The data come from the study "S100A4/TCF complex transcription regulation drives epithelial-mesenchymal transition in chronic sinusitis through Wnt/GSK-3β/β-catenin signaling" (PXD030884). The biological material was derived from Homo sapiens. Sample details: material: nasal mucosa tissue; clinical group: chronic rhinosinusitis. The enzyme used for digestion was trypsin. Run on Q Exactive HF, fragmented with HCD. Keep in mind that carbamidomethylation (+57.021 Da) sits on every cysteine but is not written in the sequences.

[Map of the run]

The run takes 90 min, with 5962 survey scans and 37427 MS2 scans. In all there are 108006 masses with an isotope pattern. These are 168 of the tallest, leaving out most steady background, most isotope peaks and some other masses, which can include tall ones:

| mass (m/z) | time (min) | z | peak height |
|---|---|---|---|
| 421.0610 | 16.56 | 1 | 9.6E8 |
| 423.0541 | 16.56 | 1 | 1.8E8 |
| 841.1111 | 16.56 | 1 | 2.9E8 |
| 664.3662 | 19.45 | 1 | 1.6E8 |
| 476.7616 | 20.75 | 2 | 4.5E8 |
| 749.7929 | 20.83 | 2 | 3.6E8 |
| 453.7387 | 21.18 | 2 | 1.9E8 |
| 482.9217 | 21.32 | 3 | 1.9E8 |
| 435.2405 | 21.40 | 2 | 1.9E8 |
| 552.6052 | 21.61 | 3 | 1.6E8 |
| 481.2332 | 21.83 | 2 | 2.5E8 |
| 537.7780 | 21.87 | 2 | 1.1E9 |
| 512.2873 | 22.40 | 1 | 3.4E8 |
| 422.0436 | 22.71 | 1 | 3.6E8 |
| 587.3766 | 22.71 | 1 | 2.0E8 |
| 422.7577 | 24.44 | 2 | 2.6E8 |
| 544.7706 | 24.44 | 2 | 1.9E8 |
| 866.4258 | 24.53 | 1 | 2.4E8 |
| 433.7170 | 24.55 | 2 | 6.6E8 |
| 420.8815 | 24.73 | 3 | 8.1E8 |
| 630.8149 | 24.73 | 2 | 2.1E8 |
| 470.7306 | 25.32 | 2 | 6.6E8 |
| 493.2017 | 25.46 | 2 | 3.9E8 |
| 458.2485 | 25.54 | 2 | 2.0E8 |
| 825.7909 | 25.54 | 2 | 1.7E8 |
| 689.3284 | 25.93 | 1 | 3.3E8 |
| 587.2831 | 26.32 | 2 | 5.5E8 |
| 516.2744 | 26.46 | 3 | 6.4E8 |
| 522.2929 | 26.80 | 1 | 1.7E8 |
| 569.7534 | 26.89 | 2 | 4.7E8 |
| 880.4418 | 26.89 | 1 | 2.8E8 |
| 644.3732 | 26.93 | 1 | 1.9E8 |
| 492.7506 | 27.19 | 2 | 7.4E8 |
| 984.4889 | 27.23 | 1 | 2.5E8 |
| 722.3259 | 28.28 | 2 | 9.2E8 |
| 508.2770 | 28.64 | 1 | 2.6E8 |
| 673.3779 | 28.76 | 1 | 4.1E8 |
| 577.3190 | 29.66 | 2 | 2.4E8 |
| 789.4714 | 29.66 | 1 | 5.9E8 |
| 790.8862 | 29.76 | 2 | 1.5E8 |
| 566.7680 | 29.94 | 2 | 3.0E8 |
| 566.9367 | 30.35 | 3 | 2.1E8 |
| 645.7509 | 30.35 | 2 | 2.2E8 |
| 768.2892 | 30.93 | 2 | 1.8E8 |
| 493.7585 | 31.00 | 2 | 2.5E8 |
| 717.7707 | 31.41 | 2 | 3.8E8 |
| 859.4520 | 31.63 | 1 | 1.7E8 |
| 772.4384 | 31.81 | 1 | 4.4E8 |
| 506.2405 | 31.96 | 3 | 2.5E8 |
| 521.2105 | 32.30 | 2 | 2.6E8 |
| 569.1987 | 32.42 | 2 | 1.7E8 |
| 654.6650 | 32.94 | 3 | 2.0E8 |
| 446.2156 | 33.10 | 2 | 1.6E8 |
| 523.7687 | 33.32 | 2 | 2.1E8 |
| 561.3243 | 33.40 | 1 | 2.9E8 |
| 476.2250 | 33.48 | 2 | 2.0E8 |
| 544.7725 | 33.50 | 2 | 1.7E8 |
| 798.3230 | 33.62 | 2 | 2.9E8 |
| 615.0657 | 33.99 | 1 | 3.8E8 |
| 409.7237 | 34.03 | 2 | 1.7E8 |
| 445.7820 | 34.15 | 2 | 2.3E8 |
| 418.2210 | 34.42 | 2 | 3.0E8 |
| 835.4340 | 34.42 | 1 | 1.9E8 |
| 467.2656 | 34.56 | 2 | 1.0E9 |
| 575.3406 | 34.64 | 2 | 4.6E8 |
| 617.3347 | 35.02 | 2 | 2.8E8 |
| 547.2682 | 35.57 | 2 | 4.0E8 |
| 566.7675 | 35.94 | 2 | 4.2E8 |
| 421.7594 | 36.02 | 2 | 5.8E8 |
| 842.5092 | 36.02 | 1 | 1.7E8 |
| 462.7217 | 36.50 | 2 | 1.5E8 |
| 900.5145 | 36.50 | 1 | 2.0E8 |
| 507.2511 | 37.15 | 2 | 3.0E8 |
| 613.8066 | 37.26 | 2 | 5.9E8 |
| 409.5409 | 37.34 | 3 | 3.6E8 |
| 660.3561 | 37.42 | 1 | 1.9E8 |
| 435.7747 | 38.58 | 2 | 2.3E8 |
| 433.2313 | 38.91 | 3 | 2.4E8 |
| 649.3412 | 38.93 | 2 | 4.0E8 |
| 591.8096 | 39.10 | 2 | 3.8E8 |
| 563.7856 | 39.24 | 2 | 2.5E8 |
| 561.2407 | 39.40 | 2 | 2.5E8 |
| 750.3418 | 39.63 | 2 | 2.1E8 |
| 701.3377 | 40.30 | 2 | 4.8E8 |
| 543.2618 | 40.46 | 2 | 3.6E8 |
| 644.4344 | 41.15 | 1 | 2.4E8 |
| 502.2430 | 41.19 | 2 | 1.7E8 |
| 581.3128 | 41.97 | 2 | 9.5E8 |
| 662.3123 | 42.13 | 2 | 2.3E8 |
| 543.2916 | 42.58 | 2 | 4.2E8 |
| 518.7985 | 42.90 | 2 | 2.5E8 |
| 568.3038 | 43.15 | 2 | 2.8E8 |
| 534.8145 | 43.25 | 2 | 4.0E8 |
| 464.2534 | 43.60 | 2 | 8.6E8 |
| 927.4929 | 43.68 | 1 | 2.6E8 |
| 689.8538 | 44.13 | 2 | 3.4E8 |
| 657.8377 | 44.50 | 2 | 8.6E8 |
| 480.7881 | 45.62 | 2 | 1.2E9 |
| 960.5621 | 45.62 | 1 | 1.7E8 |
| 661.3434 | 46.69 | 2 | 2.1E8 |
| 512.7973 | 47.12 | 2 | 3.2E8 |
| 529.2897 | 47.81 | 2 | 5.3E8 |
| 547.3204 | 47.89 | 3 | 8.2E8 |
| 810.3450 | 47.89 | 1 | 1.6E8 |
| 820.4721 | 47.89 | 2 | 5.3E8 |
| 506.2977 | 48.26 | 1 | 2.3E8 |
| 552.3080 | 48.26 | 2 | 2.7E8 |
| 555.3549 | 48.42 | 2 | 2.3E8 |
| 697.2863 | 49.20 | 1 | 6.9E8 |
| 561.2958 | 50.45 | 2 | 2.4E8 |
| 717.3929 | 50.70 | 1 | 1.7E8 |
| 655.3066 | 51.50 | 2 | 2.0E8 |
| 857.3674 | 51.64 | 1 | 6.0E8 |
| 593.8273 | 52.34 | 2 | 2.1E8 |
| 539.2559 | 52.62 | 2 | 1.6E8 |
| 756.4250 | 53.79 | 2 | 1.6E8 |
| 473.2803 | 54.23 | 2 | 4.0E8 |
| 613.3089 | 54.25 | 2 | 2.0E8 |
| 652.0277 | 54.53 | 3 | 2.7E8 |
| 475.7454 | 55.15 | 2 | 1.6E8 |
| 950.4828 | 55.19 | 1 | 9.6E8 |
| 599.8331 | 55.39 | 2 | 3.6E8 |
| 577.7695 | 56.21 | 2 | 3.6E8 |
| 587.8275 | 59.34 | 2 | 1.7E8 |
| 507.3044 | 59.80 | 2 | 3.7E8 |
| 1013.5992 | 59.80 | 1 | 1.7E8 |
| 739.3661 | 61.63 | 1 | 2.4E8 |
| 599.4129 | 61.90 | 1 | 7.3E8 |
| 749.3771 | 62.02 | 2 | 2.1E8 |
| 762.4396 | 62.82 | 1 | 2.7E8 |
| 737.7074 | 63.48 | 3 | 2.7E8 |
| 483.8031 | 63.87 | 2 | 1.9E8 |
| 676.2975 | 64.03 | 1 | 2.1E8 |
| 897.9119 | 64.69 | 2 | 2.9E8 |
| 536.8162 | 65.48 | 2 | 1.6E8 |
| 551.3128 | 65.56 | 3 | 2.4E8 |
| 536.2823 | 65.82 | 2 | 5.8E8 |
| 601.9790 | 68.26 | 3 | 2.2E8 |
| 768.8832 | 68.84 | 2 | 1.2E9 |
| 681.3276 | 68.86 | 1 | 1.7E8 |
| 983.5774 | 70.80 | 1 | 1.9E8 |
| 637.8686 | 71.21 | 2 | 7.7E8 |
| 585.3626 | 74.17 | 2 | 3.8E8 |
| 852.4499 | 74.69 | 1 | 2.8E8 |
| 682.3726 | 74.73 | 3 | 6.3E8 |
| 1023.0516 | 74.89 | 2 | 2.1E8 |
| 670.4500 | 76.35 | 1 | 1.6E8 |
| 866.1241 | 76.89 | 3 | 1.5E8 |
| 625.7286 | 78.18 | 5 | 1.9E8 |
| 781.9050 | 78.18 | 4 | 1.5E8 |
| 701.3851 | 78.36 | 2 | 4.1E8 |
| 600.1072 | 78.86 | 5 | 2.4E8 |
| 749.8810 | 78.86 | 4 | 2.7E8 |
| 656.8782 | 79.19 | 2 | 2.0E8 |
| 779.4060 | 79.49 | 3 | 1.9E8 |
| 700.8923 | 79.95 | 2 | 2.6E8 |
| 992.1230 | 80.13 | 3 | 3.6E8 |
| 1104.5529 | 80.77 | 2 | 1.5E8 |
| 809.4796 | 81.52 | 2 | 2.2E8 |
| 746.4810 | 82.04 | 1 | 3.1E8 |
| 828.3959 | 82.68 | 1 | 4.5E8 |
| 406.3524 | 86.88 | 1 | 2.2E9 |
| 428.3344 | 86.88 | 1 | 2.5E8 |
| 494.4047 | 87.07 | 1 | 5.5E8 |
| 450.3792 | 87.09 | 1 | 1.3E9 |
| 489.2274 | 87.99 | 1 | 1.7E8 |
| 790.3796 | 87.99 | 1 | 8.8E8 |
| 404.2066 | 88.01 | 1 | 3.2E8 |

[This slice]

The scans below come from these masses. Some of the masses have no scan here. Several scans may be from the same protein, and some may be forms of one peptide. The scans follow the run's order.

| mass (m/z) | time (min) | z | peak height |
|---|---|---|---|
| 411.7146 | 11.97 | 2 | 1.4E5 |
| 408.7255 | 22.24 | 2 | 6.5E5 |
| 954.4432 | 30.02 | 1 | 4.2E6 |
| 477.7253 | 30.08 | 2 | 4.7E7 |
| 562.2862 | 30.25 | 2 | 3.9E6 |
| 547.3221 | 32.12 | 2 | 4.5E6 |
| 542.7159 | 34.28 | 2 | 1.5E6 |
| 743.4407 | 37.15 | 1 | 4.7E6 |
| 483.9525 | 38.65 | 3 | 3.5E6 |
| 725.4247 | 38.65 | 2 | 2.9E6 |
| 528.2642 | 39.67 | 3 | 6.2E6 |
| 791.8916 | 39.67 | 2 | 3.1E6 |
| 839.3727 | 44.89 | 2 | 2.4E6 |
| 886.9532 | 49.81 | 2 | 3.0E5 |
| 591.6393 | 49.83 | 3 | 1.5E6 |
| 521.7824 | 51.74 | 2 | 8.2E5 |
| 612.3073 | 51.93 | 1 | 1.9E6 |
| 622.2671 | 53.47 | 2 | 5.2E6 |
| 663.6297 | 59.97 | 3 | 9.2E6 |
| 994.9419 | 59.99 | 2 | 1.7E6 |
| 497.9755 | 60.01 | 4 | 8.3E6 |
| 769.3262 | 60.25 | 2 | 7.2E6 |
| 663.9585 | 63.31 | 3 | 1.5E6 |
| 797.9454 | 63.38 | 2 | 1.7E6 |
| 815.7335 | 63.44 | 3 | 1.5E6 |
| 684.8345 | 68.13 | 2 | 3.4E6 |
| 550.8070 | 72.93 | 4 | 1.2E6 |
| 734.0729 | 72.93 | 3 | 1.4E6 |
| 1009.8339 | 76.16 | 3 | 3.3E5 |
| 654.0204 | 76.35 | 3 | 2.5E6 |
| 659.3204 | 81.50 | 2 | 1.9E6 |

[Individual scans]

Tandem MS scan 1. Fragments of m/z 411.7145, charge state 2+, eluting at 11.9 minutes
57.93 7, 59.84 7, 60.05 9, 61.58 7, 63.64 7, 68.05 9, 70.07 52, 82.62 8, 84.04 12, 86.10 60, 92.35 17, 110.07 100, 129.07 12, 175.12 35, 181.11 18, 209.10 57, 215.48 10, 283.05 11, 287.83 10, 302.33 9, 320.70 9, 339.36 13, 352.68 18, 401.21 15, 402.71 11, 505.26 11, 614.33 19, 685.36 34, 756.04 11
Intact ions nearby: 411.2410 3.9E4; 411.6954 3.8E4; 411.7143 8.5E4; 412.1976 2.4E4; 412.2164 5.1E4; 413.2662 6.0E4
First choice: HANVPER
Conf.: 90%
Source protein: Cadherin-11 (CDH11, P55287)
Annotated peaks: P immonium 70.07, E-18 immonium 84.04, H immonium 110.07, y1 175.12, a2 181.11, b2 209.10, y3 401.21, prec-18^2 402.71, y5 614.33, y6 685.36

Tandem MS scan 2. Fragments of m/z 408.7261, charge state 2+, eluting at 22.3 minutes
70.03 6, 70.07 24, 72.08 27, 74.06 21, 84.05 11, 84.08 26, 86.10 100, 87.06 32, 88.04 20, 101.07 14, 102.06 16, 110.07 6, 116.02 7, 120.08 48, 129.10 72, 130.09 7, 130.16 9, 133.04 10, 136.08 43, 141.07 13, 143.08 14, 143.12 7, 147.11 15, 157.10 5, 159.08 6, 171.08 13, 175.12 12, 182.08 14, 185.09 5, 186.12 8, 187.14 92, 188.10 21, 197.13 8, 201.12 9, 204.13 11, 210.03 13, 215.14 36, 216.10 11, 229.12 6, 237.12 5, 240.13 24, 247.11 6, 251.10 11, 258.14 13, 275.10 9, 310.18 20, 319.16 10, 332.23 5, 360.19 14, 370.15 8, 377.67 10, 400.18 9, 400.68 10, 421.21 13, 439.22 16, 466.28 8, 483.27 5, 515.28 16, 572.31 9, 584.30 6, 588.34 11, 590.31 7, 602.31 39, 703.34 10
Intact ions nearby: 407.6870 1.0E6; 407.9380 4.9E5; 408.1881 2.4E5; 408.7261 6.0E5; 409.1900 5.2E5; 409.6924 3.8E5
First choice: TLSPVDGK
Conf.: 99%
Source protein: EH domain-containing protein 3 (EHD3, Q9NZN3)
Annotated peaks: P immonium 70.07, V immonium 72.08, a1 74.06, K-17 immonium 84.08, L/I immonium 86.10, D immonium 88.04, y1-18 129.10, y1-17 130.09, y1 147.11, y2-18 186.12, a2 187.14, b2-18 197.13, y2 204.13, b2 215.14, y5^2 258.14, y3 319.16, y5 515.28, y6-18 584.30, y6 602.31

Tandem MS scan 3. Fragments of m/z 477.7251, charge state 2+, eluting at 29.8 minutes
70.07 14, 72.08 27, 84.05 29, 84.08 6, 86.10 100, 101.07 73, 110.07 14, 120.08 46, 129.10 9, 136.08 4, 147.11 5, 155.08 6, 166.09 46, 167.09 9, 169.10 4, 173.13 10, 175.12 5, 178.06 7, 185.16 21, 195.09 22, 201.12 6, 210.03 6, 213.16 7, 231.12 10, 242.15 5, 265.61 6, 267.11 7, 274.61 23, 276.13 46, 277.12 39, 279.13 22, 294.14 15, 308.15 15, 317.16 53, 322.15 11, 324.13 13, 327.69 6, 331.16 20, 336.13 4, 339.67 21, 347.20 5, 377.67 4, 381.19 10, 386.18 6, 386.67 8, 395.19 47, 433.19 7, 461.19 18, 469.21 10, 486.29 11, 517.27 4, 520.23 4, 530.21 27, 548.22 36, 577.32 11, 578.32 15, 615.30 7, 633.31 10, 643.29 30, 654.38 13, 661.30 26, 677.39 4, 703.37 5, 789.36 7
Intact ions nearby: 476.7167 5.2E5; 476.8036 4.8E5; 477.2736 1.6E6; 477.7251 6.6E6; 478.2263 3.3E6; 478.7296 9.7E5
First choice: GHEHSIQF
Conf.: 99%
Source protein: Tenascin (TNC, P24821)
Annotated peaks: E-18 immonium 84.05, L/I immonium 86.10, Q immonium 101.07, H immonium 110.07, F immonium 120.08, y1 166.09, a2 167.09, internal SI-28 173.13, b2 195.09, internal SI 201.12, internal IQ 242.15, b5-18^2 265.61, internal HE 267.11, b5^2 274.61, y2-18 276.13, y2-17 277.12, y2 294.14, b6-18^2 322.15, b3 324.13, b6^2 331.16, b7-18^2 386.18, b7-17^2 386.67, b7^2 395.19, a4 433.19, b4 461.19, prec-17^2 469.21, a5 520.23, b5-18 530.21, b5 548.22, a6 633.31, b6-18 643.29, b6 661.30, b7 789.36

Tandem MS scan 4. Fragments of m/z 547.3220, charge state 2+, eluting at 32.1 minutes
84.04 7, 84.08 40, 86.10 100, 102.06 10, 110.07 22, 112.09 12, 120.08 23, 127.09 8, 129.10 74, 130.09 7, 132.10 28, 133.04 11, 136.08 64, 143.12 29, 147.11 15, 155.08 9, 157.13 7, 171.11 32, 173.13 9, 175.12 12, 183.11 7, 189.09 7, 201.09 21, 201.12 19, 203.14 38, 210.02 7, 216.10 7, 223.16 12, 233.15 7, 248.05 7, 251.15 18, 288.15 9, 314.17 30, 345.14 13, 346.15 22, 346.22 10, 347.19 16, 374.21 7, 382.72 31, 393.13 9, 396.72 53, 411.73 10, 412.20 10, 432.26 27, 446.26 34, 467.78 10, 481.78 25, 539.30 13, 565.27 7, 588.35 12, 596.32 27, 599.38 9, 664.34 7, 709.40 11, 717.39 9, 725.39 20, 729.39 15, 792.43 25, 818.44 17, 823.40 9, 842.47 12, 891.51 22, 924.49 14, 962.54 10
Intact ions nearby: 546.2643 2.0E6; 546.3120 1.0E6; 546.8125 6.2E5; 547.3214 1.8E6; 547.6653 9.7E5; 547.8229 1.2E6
First choice: KVSPHSGVVAL
Conf.: 45%
Other possibilities: anything else - 55%
Source protein: Isoform C of Fibulin-1 (FBLN1, P23142-4), if the peptide is right
Annotated peaks: K-17 immonium 84.08, L/I immonium 86.10, H immonium 110.07, y1 132.10, y2 203.14, b7^2 347.19, b8^2 396.72, b9^2 446.26, b10^2 481.78, b8 792.43, b9 891.51, b10 962.54

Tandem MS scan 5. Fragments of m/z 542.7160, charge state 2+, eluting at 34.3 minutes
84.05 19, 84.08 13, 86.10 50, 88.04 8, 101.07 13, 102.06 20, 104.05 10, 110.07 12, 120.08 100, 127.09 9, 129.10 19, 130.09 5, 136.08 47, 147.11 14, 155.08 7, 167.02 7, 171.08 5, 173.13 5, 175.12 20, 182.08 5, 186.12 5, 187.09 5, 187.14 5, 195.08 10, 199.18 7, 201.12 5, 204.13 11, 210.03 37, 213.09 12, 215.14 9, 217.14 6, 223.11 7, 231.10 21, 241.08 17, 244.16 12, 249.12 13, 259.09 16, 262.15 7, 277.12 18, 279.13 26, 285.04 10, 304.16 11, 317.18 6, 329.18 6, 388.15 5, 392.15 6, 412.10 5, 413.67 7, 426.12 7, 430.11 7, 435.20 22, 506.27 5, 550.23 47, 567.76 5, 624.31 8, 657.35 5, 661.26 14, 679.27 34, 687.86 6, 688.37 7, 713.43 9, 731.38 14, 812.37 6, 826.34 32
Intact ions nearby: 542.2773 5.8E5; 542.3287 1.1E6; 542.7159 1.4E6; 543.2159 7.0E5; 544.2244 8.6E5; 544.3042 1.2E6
First choice: EEFEDMER
Conf.: 99%
Source protein: Gamma-interferon-inducible lysosomal thiol reductase (IFI30, P13284)
Annotated peaks: E-18 immonium 84.05, D immonium 88.04, a1 102.06, M immonium 104.05, F immonium 120.08, y1 175.12, a2 231.10, b2-18 241.08, internal EF-28 249.12, b2 259.09, internal EF 277.12, y2 304.16, b3-18 388.15, internal FED 392.15, y6^2 413.67, y3 435.20, y4 550.23, y5-18 661.26, y5 679.27, y6 826.34

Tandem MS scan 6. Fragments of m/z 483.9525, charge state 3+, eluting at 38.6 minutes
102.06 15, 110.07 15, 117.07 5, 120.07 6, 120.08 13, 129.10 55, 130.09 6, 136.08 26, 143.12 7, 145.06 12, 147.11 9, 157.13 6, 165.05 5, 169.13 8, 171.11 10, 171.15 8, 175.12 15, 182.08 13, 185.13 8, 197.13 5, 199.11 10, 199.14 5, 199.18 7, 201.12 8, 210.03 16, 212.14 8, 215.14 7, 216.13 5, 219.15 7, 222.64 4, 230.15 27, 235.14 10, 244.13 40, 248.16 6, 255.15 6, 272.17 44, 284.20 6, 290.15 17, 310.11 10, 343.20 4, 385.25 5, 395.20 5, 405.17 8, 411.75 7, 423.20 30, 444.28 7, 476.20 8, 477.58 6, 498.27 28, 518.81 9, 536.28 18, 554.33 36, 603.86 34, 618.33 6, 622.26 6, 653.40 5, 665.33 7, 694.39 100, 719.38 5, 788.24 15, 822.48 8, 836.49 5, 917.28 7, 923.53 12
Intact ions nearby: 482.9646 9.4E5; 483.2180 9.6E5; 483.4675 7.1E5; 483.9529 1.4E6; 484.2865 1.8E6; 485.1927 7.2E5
First choice: SGVVALTKPVPEPR
Conf.: 99%
Source protein: Isoform C of Fibulin-1 (FBLN1, P23142-4)
Annotated peaks: E immonium 102.06, a2 117.07, internal VA-28 143.12, b2 145.06, internal AL-28 157.13, internal PV-28 169.13, internal VA 171.11, internal VV-28 171.15, y1 175.12, internal AL 185.13, internal PV 197.13, internal VV 199.14, internal TK-18 212.14, internal LT 215.14, a3 216.13, internal TK 230.15, b3 244.13, y2-17 255.15, y2 272.17, internal VAL 284.20, b4 343.20, internal VALT 385.25, y7^2 411.75, y4 498.27, y9^2 518.81, y10^2 554.33, y11^2 603.86, y12^2 653.40, y6 694.39, y7 822.48, b9-17 836.49, y8 923.53

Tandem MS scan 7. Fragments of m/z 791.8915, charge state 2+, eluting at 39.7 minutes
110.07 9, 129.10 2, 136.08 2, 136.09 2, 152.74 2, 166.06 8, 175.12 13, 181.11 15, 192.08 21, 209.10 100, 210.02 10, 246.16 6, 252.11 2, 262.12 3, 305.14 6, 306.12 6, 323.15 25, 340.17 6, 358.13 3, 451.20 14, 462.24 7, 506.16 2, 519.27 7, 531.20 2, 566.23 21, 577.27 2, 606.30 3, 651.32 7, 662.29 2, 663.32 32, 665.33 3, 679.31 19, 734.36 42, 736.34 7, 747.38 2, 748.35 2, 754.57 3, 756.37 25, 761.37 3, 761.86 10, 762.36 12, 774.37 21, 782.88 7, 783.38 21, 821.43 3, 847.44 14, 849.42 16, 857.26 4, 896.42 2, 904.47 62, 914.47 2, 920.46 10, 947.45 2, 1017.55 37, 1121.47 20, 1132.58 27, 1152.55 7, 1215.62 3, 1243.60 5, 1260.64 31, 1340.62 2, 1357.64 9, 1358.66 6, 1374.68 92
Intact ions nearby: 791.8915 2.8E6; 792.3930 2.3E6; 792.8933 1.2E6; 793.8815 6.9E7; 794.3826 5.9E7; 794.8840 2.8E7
First choice: AHNQDLGLAGSCLAR
Conf.: 99%
Source protein: Collagen alpha-2(IV) chain (COL4A2, P08572)
Annotated peaks: H immonium 110.07, y1 175.12, a2 181.11, b2 209.10, y2 246.16, internal HN 252.11, b3-18 305.14, b3-17 306.12, b3 323.15, internal NQD 358.13, b4 451.20, y4 519.27, b5 566.23, y5 606.30, a6 651.32, b6-17 662.29, y6 663.32, b6 679.31, y7 734.36, b7 736.34, y14^2 756.37, prec-18^2 782.88, prec-17^2 783.38, a8 821.43, y8 847.44, b8 849.42, y9 904.47, b9 920.46, y10 1017.55, y11 1132.58, y12-17 1243.60, y12 1260.64, y13 1374.68

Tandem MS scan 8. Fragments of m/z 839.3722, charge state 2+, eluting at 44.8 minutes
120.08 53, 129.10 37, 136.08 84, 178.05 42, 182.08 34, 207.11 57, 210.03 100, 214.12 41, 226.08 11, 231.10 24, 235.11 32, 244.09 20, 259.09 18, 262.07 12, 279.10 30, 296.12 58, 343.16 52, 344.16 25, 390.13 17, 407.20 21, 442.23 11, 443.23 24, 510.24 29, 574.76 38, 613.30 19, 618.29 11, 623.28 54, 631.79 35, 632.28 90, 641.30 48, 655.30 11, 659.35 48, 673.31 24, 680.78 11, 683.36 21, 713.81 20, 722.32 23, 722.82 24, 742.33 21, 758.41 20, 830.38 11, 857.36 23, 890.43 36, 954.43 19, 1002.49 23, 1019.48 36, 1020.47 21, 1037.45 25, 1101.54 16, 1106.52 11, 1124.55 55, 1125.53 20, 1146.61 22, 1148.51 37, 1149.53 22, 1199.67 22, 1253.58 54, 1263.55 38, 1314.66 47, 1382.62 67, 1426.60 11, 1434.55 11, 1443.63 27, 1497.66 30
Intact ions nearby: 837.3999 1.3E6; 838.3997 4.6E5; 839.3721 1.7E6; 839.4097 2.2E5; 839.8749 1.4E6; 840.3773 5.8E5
First choice: FSPATHPSEGLEENY
Conf.: 99%
Source protein: Plasminogen (PLG, P00747)
Annotated peaks: F immonium 120.08, Y immonium 136.08, y1 182.08, a2 207.11, b2 235.11, y2-17 279.10, y2 296.12, internal PATH 407.20, a6 613.30, b12-18^2 618.29, b6 641.30, y13-17^2 713.81, y13^2 722.32, y13^2 13C 722.82, b9 954.43, y9 1037.45, b11-18 1106.52, b12 1253.58, b13 1382.62, y13-17 1426.60, y13 1443.63

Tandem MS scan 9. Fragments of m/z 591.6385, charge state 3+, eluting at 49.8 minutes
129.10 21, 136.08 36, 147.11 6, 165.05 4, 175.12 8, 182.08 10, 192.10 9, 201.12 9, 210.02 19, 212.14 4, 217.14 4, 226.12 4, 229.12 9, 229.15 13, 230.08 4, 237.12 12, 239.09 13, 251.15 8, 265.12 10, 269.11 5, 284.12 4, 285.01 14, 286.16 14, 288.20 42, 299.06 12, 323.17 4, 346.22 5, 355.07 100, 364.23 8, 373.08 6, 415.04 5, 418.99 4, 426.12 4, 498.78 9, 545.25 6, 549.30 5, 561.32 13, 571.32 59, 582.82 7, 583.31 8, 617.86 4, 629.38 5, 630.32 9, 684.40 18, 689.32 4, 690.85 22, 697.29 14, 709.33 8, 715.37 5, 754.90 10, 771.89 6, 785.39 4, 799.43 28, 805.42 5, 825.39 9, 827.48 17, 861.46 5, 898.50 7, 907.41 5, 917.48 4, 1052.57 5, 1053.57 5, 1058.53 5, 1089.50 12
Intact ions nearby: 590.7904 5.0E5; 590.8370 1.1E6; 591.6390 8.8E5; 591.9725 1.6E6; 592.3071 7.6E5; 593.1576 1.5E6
First choice: YTKPPQCVDIPADLR
Conf.: 99%
Source protein: Secreted frizzled-related protein 1 (SFRP1, Q8N474)
Annotated peaks: Y immonium 136.08, y1 175.12, a2 237.12, b2 265.12, internal PAD 284.12, y5^2 286.16, y2 288.20, internal PPQ 323.17, b9^2 545.25, y5 571.32, y6 684.40, y12^2 690.85, internal PPQCVD 697.29, b6 715.37, y13^2 754.90, y7 799.43, y14^2 805.42, y8 898.50, y9 1058.53, b9 1089.50

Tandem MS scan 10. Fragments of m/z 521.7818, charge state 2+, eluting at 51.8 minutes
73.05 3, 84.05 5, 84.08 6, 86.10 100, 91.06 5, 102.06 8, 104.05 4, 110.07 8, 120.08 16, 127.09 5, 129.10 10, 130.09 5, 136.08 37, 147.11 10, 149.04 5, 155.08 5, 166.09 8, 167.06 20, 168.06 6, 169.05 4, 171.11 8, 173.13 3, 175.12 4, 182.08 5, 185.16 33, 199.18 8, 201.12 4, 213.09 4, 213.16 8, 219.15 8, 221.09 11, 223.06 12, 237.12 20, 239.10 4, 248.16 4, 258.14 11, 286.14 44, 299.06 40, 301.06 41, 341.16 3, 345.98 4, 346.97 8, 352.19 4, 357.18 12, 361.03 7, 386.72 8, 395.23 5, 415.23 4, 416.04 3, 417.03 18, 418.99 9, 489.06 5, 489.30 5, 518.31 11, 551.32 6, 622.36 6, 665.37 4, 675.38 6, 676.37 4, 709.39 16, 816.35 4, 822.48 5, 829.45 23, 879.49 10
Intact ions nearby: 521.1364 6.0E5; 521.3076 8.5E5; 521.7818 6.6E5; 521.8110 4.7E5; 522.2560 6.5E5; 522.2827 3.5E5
First choice: YGLSAGVFTK
Conf.: 98%
Source protein: Aldehyde dehydrogenase 1A1 (ALDH1A1, P00352)
Annotated peaks: K-17 immonium 84.08, L/I immonium 86.10, F immonium 120.08, y1-18 129.10, y1-17 130.09, Y immonium 136.08, y1 147.11, b2 221.09, y2 248.16, internal GLS 258.14, y3 395.23, y5 551.32, y6 622.36, y7 709.39, y8 822.48, y9 879.49

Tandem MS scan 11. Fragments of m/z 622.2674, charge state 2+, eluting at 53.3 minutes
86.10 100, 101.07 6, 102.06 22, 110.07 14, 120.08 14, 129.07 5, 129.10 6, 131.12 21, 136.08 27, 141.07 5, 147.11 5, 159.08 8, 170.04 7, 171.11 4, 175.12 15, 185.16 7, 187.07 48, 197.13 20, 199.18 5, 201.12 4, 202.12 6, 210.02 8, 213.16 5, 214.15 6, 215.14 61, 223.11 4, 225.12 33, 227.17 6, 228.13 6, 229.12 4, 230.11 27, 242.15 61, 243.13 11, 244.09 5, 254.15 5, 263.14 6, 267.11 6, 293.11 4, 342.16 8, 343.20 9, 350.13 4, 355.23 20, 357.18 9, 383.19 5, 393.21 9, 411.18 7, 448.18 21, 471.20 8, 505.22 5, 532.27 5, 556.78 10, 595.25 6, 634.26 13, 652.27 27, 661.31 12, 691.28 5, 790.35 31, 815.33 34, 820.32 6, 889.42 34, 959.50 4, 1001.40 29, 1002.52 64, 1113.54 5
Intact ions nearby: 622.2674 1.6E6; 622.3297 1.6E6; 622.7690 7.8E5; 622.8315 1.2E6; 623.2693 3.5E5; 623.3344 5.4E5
First choice: ELGEYGFHEY
Conf.: 99%
Source protein: Aldehyde dehydrogenase 1A1 (ALDH1A1, P00352)
Annotated peaks: L/I immonium 86.10, a1 102.06, H immonium 110.07, F immonium 120.08, Y immonium 136.08, internal GE-28 159.08, internal LG 171.11, internal GE 187.07, a2 215.14, b2-18 225.12, b2 243.13, internal HE 267.11, y2-18 293.11, internal GFH 342.16, internal GEY 350.13, b4-18 411.18, y3 448.18, internal GFHE 471.20, internal YGFH 505.22, y4 595.25, y5-18 634.26, y5 652.27, y6 815.33, y8 1001.40

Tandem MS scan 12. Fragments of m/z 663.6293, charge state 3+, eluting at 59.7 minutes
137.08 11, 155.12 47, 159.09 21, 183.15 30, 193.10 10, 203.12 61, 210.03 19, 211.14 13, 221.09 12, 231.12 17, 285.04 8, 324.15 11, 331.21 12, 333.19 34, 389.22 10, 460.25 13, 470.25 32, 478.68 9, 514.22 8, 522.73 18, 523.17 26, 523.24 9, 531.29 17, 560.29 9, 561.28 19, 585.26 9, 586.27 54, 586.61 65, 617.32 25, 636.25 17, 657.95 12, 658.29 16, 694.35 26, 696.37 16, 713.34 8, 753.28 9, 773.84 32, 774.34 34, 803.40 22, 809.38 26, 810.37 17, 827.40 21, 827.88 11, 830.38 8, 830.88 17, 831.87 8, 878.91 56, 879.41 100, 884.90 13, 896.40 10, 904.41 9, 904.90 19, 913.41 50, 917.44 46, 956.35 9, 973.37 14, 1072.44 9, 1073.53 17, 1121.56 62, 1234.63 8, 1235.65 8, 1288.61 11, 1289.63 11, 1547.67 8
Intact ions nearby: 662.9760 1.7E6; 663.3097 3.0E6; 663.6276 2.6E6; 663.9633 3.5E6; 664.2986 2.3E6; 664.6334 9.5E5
First choice: YGDNNHSQGVNWFHWK
Conf.: 99%
Source protein: Tenascin (TNC, P24821)
Annotated peaks: W immonium 159.09, a2 193.10, b2 221.09, y2 333.19, y3 470.25, b9-17^2 478.68, internal NWFH 585.26, y4 617.32, prec-17^3 657.95, prec-17^3 13C 658.29, y11^2 713.34, y5 803.40, y13^2 827.40, y14^2 884.90, y15-18^2 904.41, y15-17^2 904.90, y15^2 913.41, y6 917.44, b9-17 956.35, b9 973.37, b10 1072.44, y8 1073.53, y10 1288.61

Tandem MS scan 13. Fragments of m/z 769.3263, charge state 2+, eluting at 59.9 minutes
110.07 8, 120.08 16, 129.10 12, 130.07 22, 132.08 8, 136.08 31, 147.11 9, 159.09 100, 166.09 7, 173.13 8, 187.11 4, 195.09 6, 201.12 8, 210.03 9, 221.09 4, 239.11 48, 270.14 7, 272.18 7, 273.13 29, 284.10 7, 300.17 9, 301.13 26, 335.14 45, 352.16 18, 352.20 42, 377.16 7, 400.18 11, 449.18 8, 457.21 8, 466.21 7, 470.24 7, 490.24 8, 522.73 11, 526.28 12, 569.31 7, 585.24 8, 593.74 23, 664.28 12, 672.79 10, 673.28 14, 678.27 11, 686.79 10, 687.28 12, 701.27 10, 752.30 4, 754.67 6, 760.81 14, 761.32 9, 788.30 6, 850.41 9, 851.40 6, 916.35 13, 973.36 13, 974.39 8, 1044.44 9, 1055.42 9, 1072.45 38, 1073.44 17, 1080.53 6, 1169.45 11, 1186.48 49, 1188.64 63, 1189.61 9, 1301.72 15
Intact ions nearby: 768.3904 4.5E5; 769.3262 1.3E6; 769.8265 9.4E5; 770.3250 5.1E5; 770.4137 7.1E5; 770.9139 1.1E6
Against scan 12, the neutral mass is about 451.23 Da lighter. The peaks in common include scan 12's b2, b9 and b10. Shifted by that mass: scan 12's y4 to 166.09 (y1 here), y6 to 466.21 (y3 here).
First choice: YGDNNHSQGVNWF
Conf.: 99%
Source protein: Tenascin (TNC, P24821)
Annotated peaks: H immonium 110.07, F immonium 120.08, Y immonium 136.08, W immonium 159.09, y1 166.09, b2 221.09, internal NW-28 273.13, internal NW 301.13, y2 352.16, y3-17 449.18, y3 466.21, b11-17^2 585.24, b11^2 593.74, b12-17^2 678.27, b12^2 686.79, b6 701.27, prec-17^2 760.81, b7 788.30, b8 916.35, b9 973.36, a10 1044.44, b10-17 1055.42, b10 1072.45, b11-17 1169.45, b11 1186.48

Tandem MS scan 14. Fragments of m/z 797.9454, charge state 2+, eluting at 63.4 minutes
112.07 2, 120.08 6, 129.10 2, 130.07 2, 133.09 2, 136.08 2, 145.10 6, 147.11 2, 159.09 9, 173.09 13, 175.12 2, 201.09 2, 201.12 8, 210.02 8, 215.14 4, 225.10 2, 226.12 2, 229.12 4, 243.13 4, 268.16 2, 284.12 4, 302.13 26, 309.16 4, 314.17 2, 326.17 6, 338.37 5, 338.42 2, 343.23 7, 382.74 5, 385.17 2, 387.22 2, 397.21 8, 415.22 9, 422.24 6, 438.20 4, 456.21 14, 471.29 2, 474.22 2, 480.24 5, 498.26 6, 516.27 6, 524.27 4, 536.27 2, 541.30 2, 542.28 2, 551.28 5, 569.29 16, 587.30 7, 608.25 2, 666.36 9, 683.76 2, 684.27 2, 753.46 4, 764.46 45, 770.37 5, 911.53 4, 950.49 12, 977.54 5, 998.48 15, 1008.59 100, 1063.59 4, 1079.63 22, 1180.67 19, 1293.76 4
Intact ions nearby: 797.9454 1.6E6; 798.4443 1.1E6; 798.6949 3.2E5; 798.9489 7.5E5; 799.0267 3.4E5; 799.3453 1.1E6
First choice: TAELTAPFPPVGAPVK
Conf.: 99%
Source protein: Collagen alpha-1(VIII) chain (COL8A1, P27658)
Annotated peaks: F immonium 120.08, y1-18 129.10, a2 145.10, y1 147.11, b2 173.09, internal AE 201.09, internal LT 215.14, internal GAP 226.12, internal EL 243.13, internal APV 268.16, b3-18 284.12, b3 302.13, internal AEL 314.17, y3 343.23, y8^2 382.74, a4 387.22, b4-18 397.21, b4 415.22, internal PPVGA 422.24, y5 471.29, b5-18 498.26, b5 516.27, b6-18 569.29, b6 587.30, y8 764.46, y9 911.53, y10 1008.59, y11 1079.63, y12 1180.67, y13 1293.76

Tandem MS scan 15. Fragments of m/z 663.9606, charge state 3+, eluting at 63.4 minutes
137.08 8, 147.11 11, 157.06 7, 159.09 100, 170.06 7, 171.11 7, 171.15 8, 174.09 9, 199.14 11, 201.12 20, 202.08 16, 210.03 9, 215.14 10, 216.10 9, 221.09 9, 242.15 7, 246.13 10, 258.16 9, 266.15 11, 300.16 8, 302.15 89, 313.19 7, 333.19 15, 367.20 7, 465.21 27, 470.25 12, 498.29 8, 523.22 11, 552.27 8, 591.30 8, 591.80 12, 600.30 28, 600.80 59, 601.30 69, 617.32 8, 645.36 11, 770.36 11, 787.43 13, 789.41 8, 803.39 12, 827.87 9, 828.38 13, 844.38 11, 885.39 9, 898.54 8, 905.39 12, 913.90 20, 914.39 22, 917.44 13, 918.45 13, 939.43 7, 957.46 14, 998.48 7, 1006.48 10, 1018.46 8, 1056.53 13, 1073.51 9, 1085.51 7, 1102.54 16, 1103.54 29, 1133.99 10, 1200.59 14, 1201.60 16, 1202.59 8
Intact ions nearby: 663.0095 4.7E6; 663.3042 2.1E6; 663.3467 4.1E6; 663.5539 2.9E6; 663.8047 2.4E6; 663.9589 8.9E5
Against scan 12, the neutral mass is about 0.99 Da heavier. Recurring here: that scan's b2, y2, y3, y4, y5 and y6. Moved by the same mass, divided by the ion's charge: scan 12's y13^2 to 827.87, y14^2 to 885.39, y15^2 to 913.90.
First choice: YGDN[Deamidated]NHSQGVNWFHWK
Conf.: 80%
Other possibilities: YGDNN[Deamidated]HSQGVNWFHWK - 10%
Localization is not certain.
Source protein: Tenascin (TNC, P24821)
Annotated peaks for the leading candidate: y1 147.11, W immonium 159.09, b2 221.09, y2 333.19, y3 470.25, y4-17 600.30, y9^2 601.30, y4 617.32, y12^2 770.36, y5 803.39, y13^2 827.87, y13^2 13C 828.38, y14^2 885.39, y15-17^2 905.39, y15^2 913.90, y6 917.44, y6 13C 918.45, y9 1201.60

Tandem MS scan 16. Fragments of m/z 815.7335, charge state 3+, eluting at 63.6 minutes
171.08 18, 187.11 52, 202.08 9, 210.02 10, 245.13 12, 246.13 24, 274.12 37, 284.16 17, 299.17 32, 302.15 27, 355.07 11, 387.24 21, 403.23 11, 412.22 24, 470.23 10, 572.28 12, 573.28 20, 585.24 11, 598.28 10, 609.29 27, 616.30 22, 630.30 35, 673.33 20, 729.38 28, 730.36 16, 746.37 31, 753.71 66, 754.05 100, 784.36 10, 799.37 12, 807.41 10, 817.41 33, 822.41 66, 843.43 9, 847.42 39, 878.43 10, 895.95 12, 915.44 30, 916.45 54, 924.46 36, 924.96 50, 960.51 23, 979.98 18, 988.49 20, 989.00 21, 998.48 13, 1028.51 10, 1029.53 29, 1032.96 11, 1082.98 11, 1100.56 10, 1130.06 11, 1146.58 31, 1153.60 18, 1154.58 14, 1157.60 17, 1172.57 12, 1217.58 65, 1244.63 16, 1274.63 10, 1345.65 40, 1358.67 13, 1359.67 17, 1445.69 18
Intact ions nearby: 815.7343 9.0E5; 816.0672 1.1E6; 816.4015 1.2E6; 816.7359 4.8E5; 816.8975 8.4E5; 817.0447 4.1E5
First choice: GEP[Oxidation]GLQGFP[Oxidation]GKP[Oxidation]GFLGEVGPP[Oxidation]GMR
Conf.: 35%
Other possibilities: anything else - 65%
Source protein: Collagen alpha-1(VIII) chain (COL8A1, P27658), if the peptide is right
Annotated peaks: internal P[Oxidation]GL 284.16, internal GLQ 299.17, internal P[Oxidation]GLQ 412.22, b5 470.23, y5 573.28, b6 598.28, internal P[Oxidation]GLQGF 616.30, y6 630.30, y13^2 673.33, y7 729.38, y22^3 753.71, y22^3 13C 754.05, b8-18 784.36, y16^2 822.41, y17^2 895.95, y18^2 924.46, y18^2 13C 924.96, y19-17^2 979.98, y19^2 988.49, y10 1028.51, y22^2 1130.06, y13 1345.65

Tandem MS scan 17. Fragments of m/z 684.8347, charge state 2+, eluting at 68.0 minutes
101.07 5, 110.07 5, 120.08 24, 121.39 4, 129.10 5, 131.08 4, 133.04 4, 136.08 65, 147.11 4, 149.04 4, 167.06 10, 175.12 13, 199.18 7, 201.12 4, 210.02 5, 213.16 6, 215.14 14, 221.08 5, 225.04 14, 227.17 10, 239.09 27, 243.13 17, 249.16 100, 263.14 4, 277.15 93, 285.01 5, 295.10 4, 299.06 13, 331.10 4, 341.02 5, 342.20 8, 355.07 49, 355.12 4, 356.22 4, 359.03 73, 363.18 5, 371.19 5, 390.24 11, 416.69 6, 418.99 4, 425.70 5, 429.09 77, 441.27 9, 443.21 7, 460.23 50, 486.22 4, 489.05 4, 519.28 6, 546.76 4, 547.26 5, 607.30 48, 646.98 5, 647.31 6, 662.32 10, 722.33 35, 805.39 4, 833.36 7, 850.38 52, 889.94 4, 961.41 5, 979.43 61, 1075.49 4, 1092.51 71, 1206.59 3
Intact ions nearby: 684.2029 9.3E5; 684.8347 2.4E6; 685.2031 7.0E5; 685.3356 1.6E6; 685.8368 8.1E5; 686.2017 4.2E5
First choice: YLLEQDFPGMR
Conf.: 99%
Source protein: EH domain-containing protein 3 (EHD3, Q9NZN3) (or a close relative)
Annotated peaks: Q immonium 101.07, F immonium 120.08, Y immonium 136.08, y1 175.12, internal LL-28 199.18, internal LE-28 215.14, internal LL 227.17, internal LE 243.13, a2 249.16, b2 277.15, internal LLE 356.22, y3 363.18, internal LEQ 371.19, b3 390.24, y7-18^2 416.69, y7^2 425.70, y4-17 443.21, y4 460.23, internal LEQD 486.22, b4 519.28, y9^2 546.76, y9^2 13C 547.26, y5 607.30, y6 722.33, y7-17 833.36, y7 850.38, y8-18 961.41, y8 979.43, y9-17 1075.49, y9 1092.51

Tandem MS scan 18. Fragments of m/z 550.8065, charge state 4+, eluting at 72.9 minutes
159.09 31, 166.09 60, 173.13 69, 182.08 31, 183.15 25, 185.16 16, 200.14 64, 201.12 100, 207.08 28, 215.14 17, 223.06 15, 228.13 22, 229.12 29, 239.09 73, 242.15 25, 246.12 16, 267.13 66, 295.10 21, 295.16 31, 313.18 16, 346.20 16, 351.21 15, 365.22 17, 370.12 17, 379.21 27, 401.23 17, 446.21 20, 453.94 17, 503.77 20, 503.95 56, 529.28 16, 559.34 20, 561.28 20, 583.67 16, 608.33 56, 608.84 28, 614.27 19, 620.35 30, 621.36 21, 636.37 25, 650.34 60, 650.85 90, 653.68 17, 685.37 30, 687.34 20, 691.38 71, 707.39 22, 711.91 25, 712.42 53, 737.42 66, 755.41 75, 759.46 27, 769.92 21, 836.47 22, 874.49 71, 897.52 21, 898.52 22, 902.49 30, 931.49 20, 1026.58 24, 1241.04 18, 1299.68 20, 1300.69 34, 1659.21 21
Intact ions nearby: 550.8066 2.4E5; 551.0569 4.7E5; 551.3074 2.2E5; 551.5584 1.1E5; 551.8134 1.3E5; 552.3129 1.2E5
First choice: LQHIQAPLSWELVRPHIY
Conf.: 99%
Source protein: Thiol S-methyltransferase TMT1A (TMT1A, Q9H8H3)
Annotated peaks: W immonium 159.09, y1 182.08, b2 242.15, y2 295.16, b6^2 346.20, a3 351.21, b3 379.21, y12^3 503.95, y4 529.28, b5 620.35, y10^2 650.34, y10^2 13C 650.85, y5 685.37, b6 691.38, y12^2 755.41, b14^2 836.47, y7 897.52, y7 13C 898.52, y15-18^2 902.49, y8 1026.58, y10 1299.68

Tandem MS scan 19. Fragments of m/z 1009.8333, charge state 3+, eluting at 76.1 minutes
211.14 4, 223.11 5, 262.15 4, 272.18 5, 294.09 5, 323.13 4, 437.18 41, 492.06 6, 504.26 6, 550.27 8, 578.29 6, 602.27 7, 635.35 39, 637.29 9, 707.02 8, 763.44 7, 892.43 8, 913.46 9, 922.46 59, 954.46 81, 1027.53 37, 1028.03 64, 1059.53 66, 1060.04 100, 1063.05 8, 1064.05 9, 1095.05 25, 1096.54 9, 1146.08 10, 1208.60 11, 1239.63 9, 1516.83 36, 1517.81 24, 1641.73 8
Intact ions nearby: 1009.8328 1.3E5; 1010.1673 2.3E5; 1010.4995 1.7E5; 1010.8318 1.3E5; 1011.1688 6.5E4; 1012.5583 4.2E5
First choice: SYWLSTTAPLPM[Oxidation]M[Oxidation]PVAEDEIKPYISR
Conf.: 15%
Other possibilities: SYWLSTTAPLPM[Oxidation]MP[Oxidation]VAEDEIKPYISR - 5%; SYWLSTTAPLP[Oxidation]M[Oxidation]MPVAEDEIKPYISR - 5%; SYWLSTTAPLP[Oxidation]MM[Oxidation]PVAEDEIKPYISR - 5%; anything else - 70%
Localization is not certain.
Source protein: Collagen alpha-2(IV) chain (COL4A2, P08572), if the peptide is right
Annotated peaks for the leading candidate: internal PL 211.14, a2 223.11, y2 262.15, b3 437.18, b4 550.27, internal PLPM[Oxidation]M[Oxidation] 602.27, y5 635.35, b5 637.29, y6 763.44, b8-18 892.43, y16-64^2 922.46, y16^2 954.46, y18-64^2 1027.53, y18-64^2 13C 1028.03, y18^2 1059.53, y18^2 13C 1060.04, y19-64^2 1063.05, y19^2 1095.05, y22^2 1239.63, y13 1516.83

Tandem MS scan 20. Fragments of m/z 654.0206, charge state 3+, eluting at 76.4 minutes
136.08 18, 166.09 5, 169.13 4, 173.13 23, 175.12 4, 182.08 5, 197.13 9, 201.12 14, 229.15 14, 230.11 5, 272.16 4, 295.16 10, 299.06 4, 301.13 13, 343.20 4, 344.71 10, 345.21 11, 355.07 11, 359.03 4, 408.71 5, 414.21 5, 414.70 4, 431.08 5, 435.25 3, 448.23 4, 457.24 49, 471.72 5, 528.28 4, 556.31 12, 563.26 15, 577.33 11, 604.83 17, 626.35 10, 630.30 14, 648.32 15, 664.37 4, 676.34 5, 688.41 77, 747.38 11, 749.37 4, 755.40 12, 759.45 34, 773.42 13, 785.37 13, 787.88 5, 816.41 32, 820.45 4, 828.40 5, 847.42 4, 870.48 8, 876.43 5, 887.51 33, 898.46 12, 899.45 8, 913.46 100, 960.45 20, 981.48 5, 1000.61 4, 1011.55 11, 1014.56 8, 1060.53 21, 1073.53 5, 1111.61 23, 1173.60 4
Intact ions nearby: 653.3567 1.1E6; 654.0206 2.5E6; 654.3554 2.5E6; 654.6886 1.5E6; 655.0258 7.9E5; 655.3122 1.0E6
First choice: YHLSFPTNIQAPAVVFR
Conf.: 99%
Source protein: Isoform C of Fibulin-1 (FBLN1, P23142-4)
Annotated peaks: Y immonium 136.08, y1 175.12, b2 301.13, y6^2 344.71, b3 414.21, b7-18^2 414.70, b8-18^2 471.72, b9-18^2 528.28, b5-18 630.30, b5 648.32, b12-18^2 676.34, y6 688.41, y7 759.45, b7-18 828.40, y8-17 870.48, y8 887.51, b8 960.45, y9 1000.61, b9 1073.53

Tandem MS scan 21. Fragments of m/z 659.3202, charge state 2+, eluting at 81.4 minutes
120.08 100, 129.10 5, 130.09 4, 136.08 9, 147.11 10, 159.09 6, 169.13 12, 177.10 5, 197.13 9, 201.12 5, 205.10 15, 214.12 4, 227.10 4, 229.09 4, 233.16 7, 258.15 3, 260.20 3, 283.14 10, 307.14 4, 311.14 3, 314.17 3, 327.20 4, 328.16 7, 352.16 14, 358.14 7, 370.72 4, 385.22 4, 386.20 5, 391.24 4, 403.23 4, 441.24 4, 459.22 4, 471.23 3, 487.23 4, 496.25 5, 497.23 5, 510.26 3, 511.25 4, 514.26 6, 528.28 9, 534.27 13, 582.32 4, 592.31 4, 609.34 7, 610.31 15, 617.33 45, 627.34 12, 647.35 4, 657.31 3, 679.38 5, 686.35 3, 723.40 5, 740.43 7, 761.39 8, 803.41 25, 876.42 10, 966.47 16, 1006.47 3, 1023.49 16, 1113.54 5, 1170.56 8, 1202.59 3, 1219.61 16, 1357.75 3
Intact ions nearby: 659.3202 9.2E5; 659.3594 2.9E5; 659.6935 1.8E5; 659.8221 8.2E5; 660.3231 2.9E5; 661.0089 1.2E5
First choice: FGFYWPEMLK
Conf.: 99%
Source protein: Secreted frizzled-related protein 1 (SFRP1, Q8N474)
Annotated peaks: F immonium 120.08, y1-18 129.10, y1-17 130.09, Y immonium 136.08, y1 147.11, W immonium 159.09, a2 177.10, b2 205.10, internal PE 227.10, y2 260.20, internal FY-28 283.14, internal FY 311.14, b3 352.16, internal PEM 358.14, y3 391.24, internal PEML 471.23, y5 617.33, y6 803.41, y7 966.47, y8 1113.54, y9 1170.56

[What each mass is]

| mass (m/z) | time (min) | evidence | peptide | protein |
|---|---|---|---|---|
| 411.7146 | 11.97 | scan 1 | HANVPER | CDH11 |
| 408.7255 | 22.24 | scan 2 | TLSPVDGK | EHD3 |
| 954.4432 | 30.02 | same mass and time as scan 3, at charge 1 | GHEHSIQF | TNC |
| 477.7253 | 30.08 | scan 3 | GHEHSIQF | TNC |
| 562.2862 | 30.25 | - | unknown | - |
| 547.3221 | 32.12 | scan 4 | KVSPHSGVVAL (only a guess) | FBLN1, if the peptide is right |
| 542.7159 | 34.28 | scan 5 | EEFEDMER | IFI30 |
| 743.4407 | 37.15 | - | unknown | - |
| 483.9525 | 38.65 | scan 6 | SGVVALTKPVPEPR | FBLN1 |
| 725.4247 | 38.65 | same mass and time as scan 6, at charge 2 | SGVVALTKPVPEPR | FBLN1 |
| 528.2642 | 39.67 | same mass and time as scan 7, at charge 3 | AHNQDLGLAGSCLAR | COL4A2 |
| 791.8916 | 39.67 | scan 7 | AHNQDLGLAGSCLAR | COL4A2 |
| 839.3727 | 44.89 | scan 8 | FSPATHPSEGLEENY | PLG |
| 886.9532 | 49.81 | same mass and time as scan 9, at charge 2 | YTKPPQCVDIPADLR | SFRP1 |
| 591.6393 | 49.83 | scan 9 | YTKPPQCVDIPADLR | SFRP1 |
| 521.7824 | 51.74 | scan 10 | YGLSAGVFTK | ALDH1A1 |
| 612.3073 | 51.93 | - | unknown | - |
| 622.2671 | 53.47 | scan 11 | ELGEYGFHEY | ALDH1A1 |
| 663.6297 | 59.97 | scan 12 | YGDNNHSQGVNWFHWK | TNC |
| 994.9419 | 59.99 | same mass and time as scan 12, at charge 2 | YGDNNHSQGVNWFHWK | TNC |
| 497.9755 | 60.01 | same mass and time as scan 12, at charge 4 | YGDNNHSQGVNWFHWK | TNC |
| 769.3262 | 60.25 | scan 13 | YGDNNHSQGVNWF | TNC |
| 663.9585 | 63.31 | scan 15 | YGDN[Deamidated]NHSQGVNWFHWK (site uncertain) | TNC |
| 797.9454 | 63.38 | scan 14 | TAELTAPFPPVGAPVK | COL8A1 |
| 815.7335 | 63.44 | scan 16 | GEP[Oxidation]GLQGFP[Oxidation]GKP[Oxidation]GFLGEVGPP[Oxidation]GMR (only a guess) | COL8A1, if the peptide is right |
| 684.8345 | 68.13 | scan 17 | YLLEQDFPGMR | EHD3 (or a close relative) |
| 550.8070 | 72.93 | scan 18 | LQHIQAPLSWELVRPHIY | TMT1A |
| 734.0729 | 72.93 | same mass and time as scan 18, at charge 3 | LQHIQAPLSWELVRPHIY | TMT1A |
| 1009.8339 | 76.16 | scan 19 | SYWLSTTAPLPM[Oxidation]M[Oxidation]PVAEDEIKPYISR (only a guess) | COL4A2, if the peptide is right |
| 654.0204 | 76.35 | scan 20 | YHLSFPTNIQAPAVVFR | FBLN1 |
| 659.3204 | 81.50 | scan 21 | FGFYWPEMLK | SFRP1 |

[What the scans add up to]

- Scans 2 and 17: 2 peptides of EH domain-containing protein 3 (EHD3, Q9NZN3). These scans cover residues 77-87 and 454-461 of its 535 residues. 1 of the peptides could also come from a close relative.
- Scans 3, 12, 13 and 15: 3 peptides of Tenascin (TNC, P24821). These scans cover residues 2158-2181 of its 2201 residues.
- Scans 6 and 20: 2 peptides of Isoform C of Fibulin-1 (FBLN1, P23142-4). These scans cover residues 589-605 and 639-652 of its 683 residues. Scan 4 may belong here too.
- Scans 9 and 21: 2 peptides of Secreted frizzled-related protein 1 (SFRP1, Q8N474). These scans cover residues 52-66 and 147-156 of its 314 residues.
- Scans 10 and 11: 2 peptides of Aldehyde dehydrogenase 1A1 (ALDH1A1, P00352). These scans cover residues 426-435 and 477-486 of its 501 residues.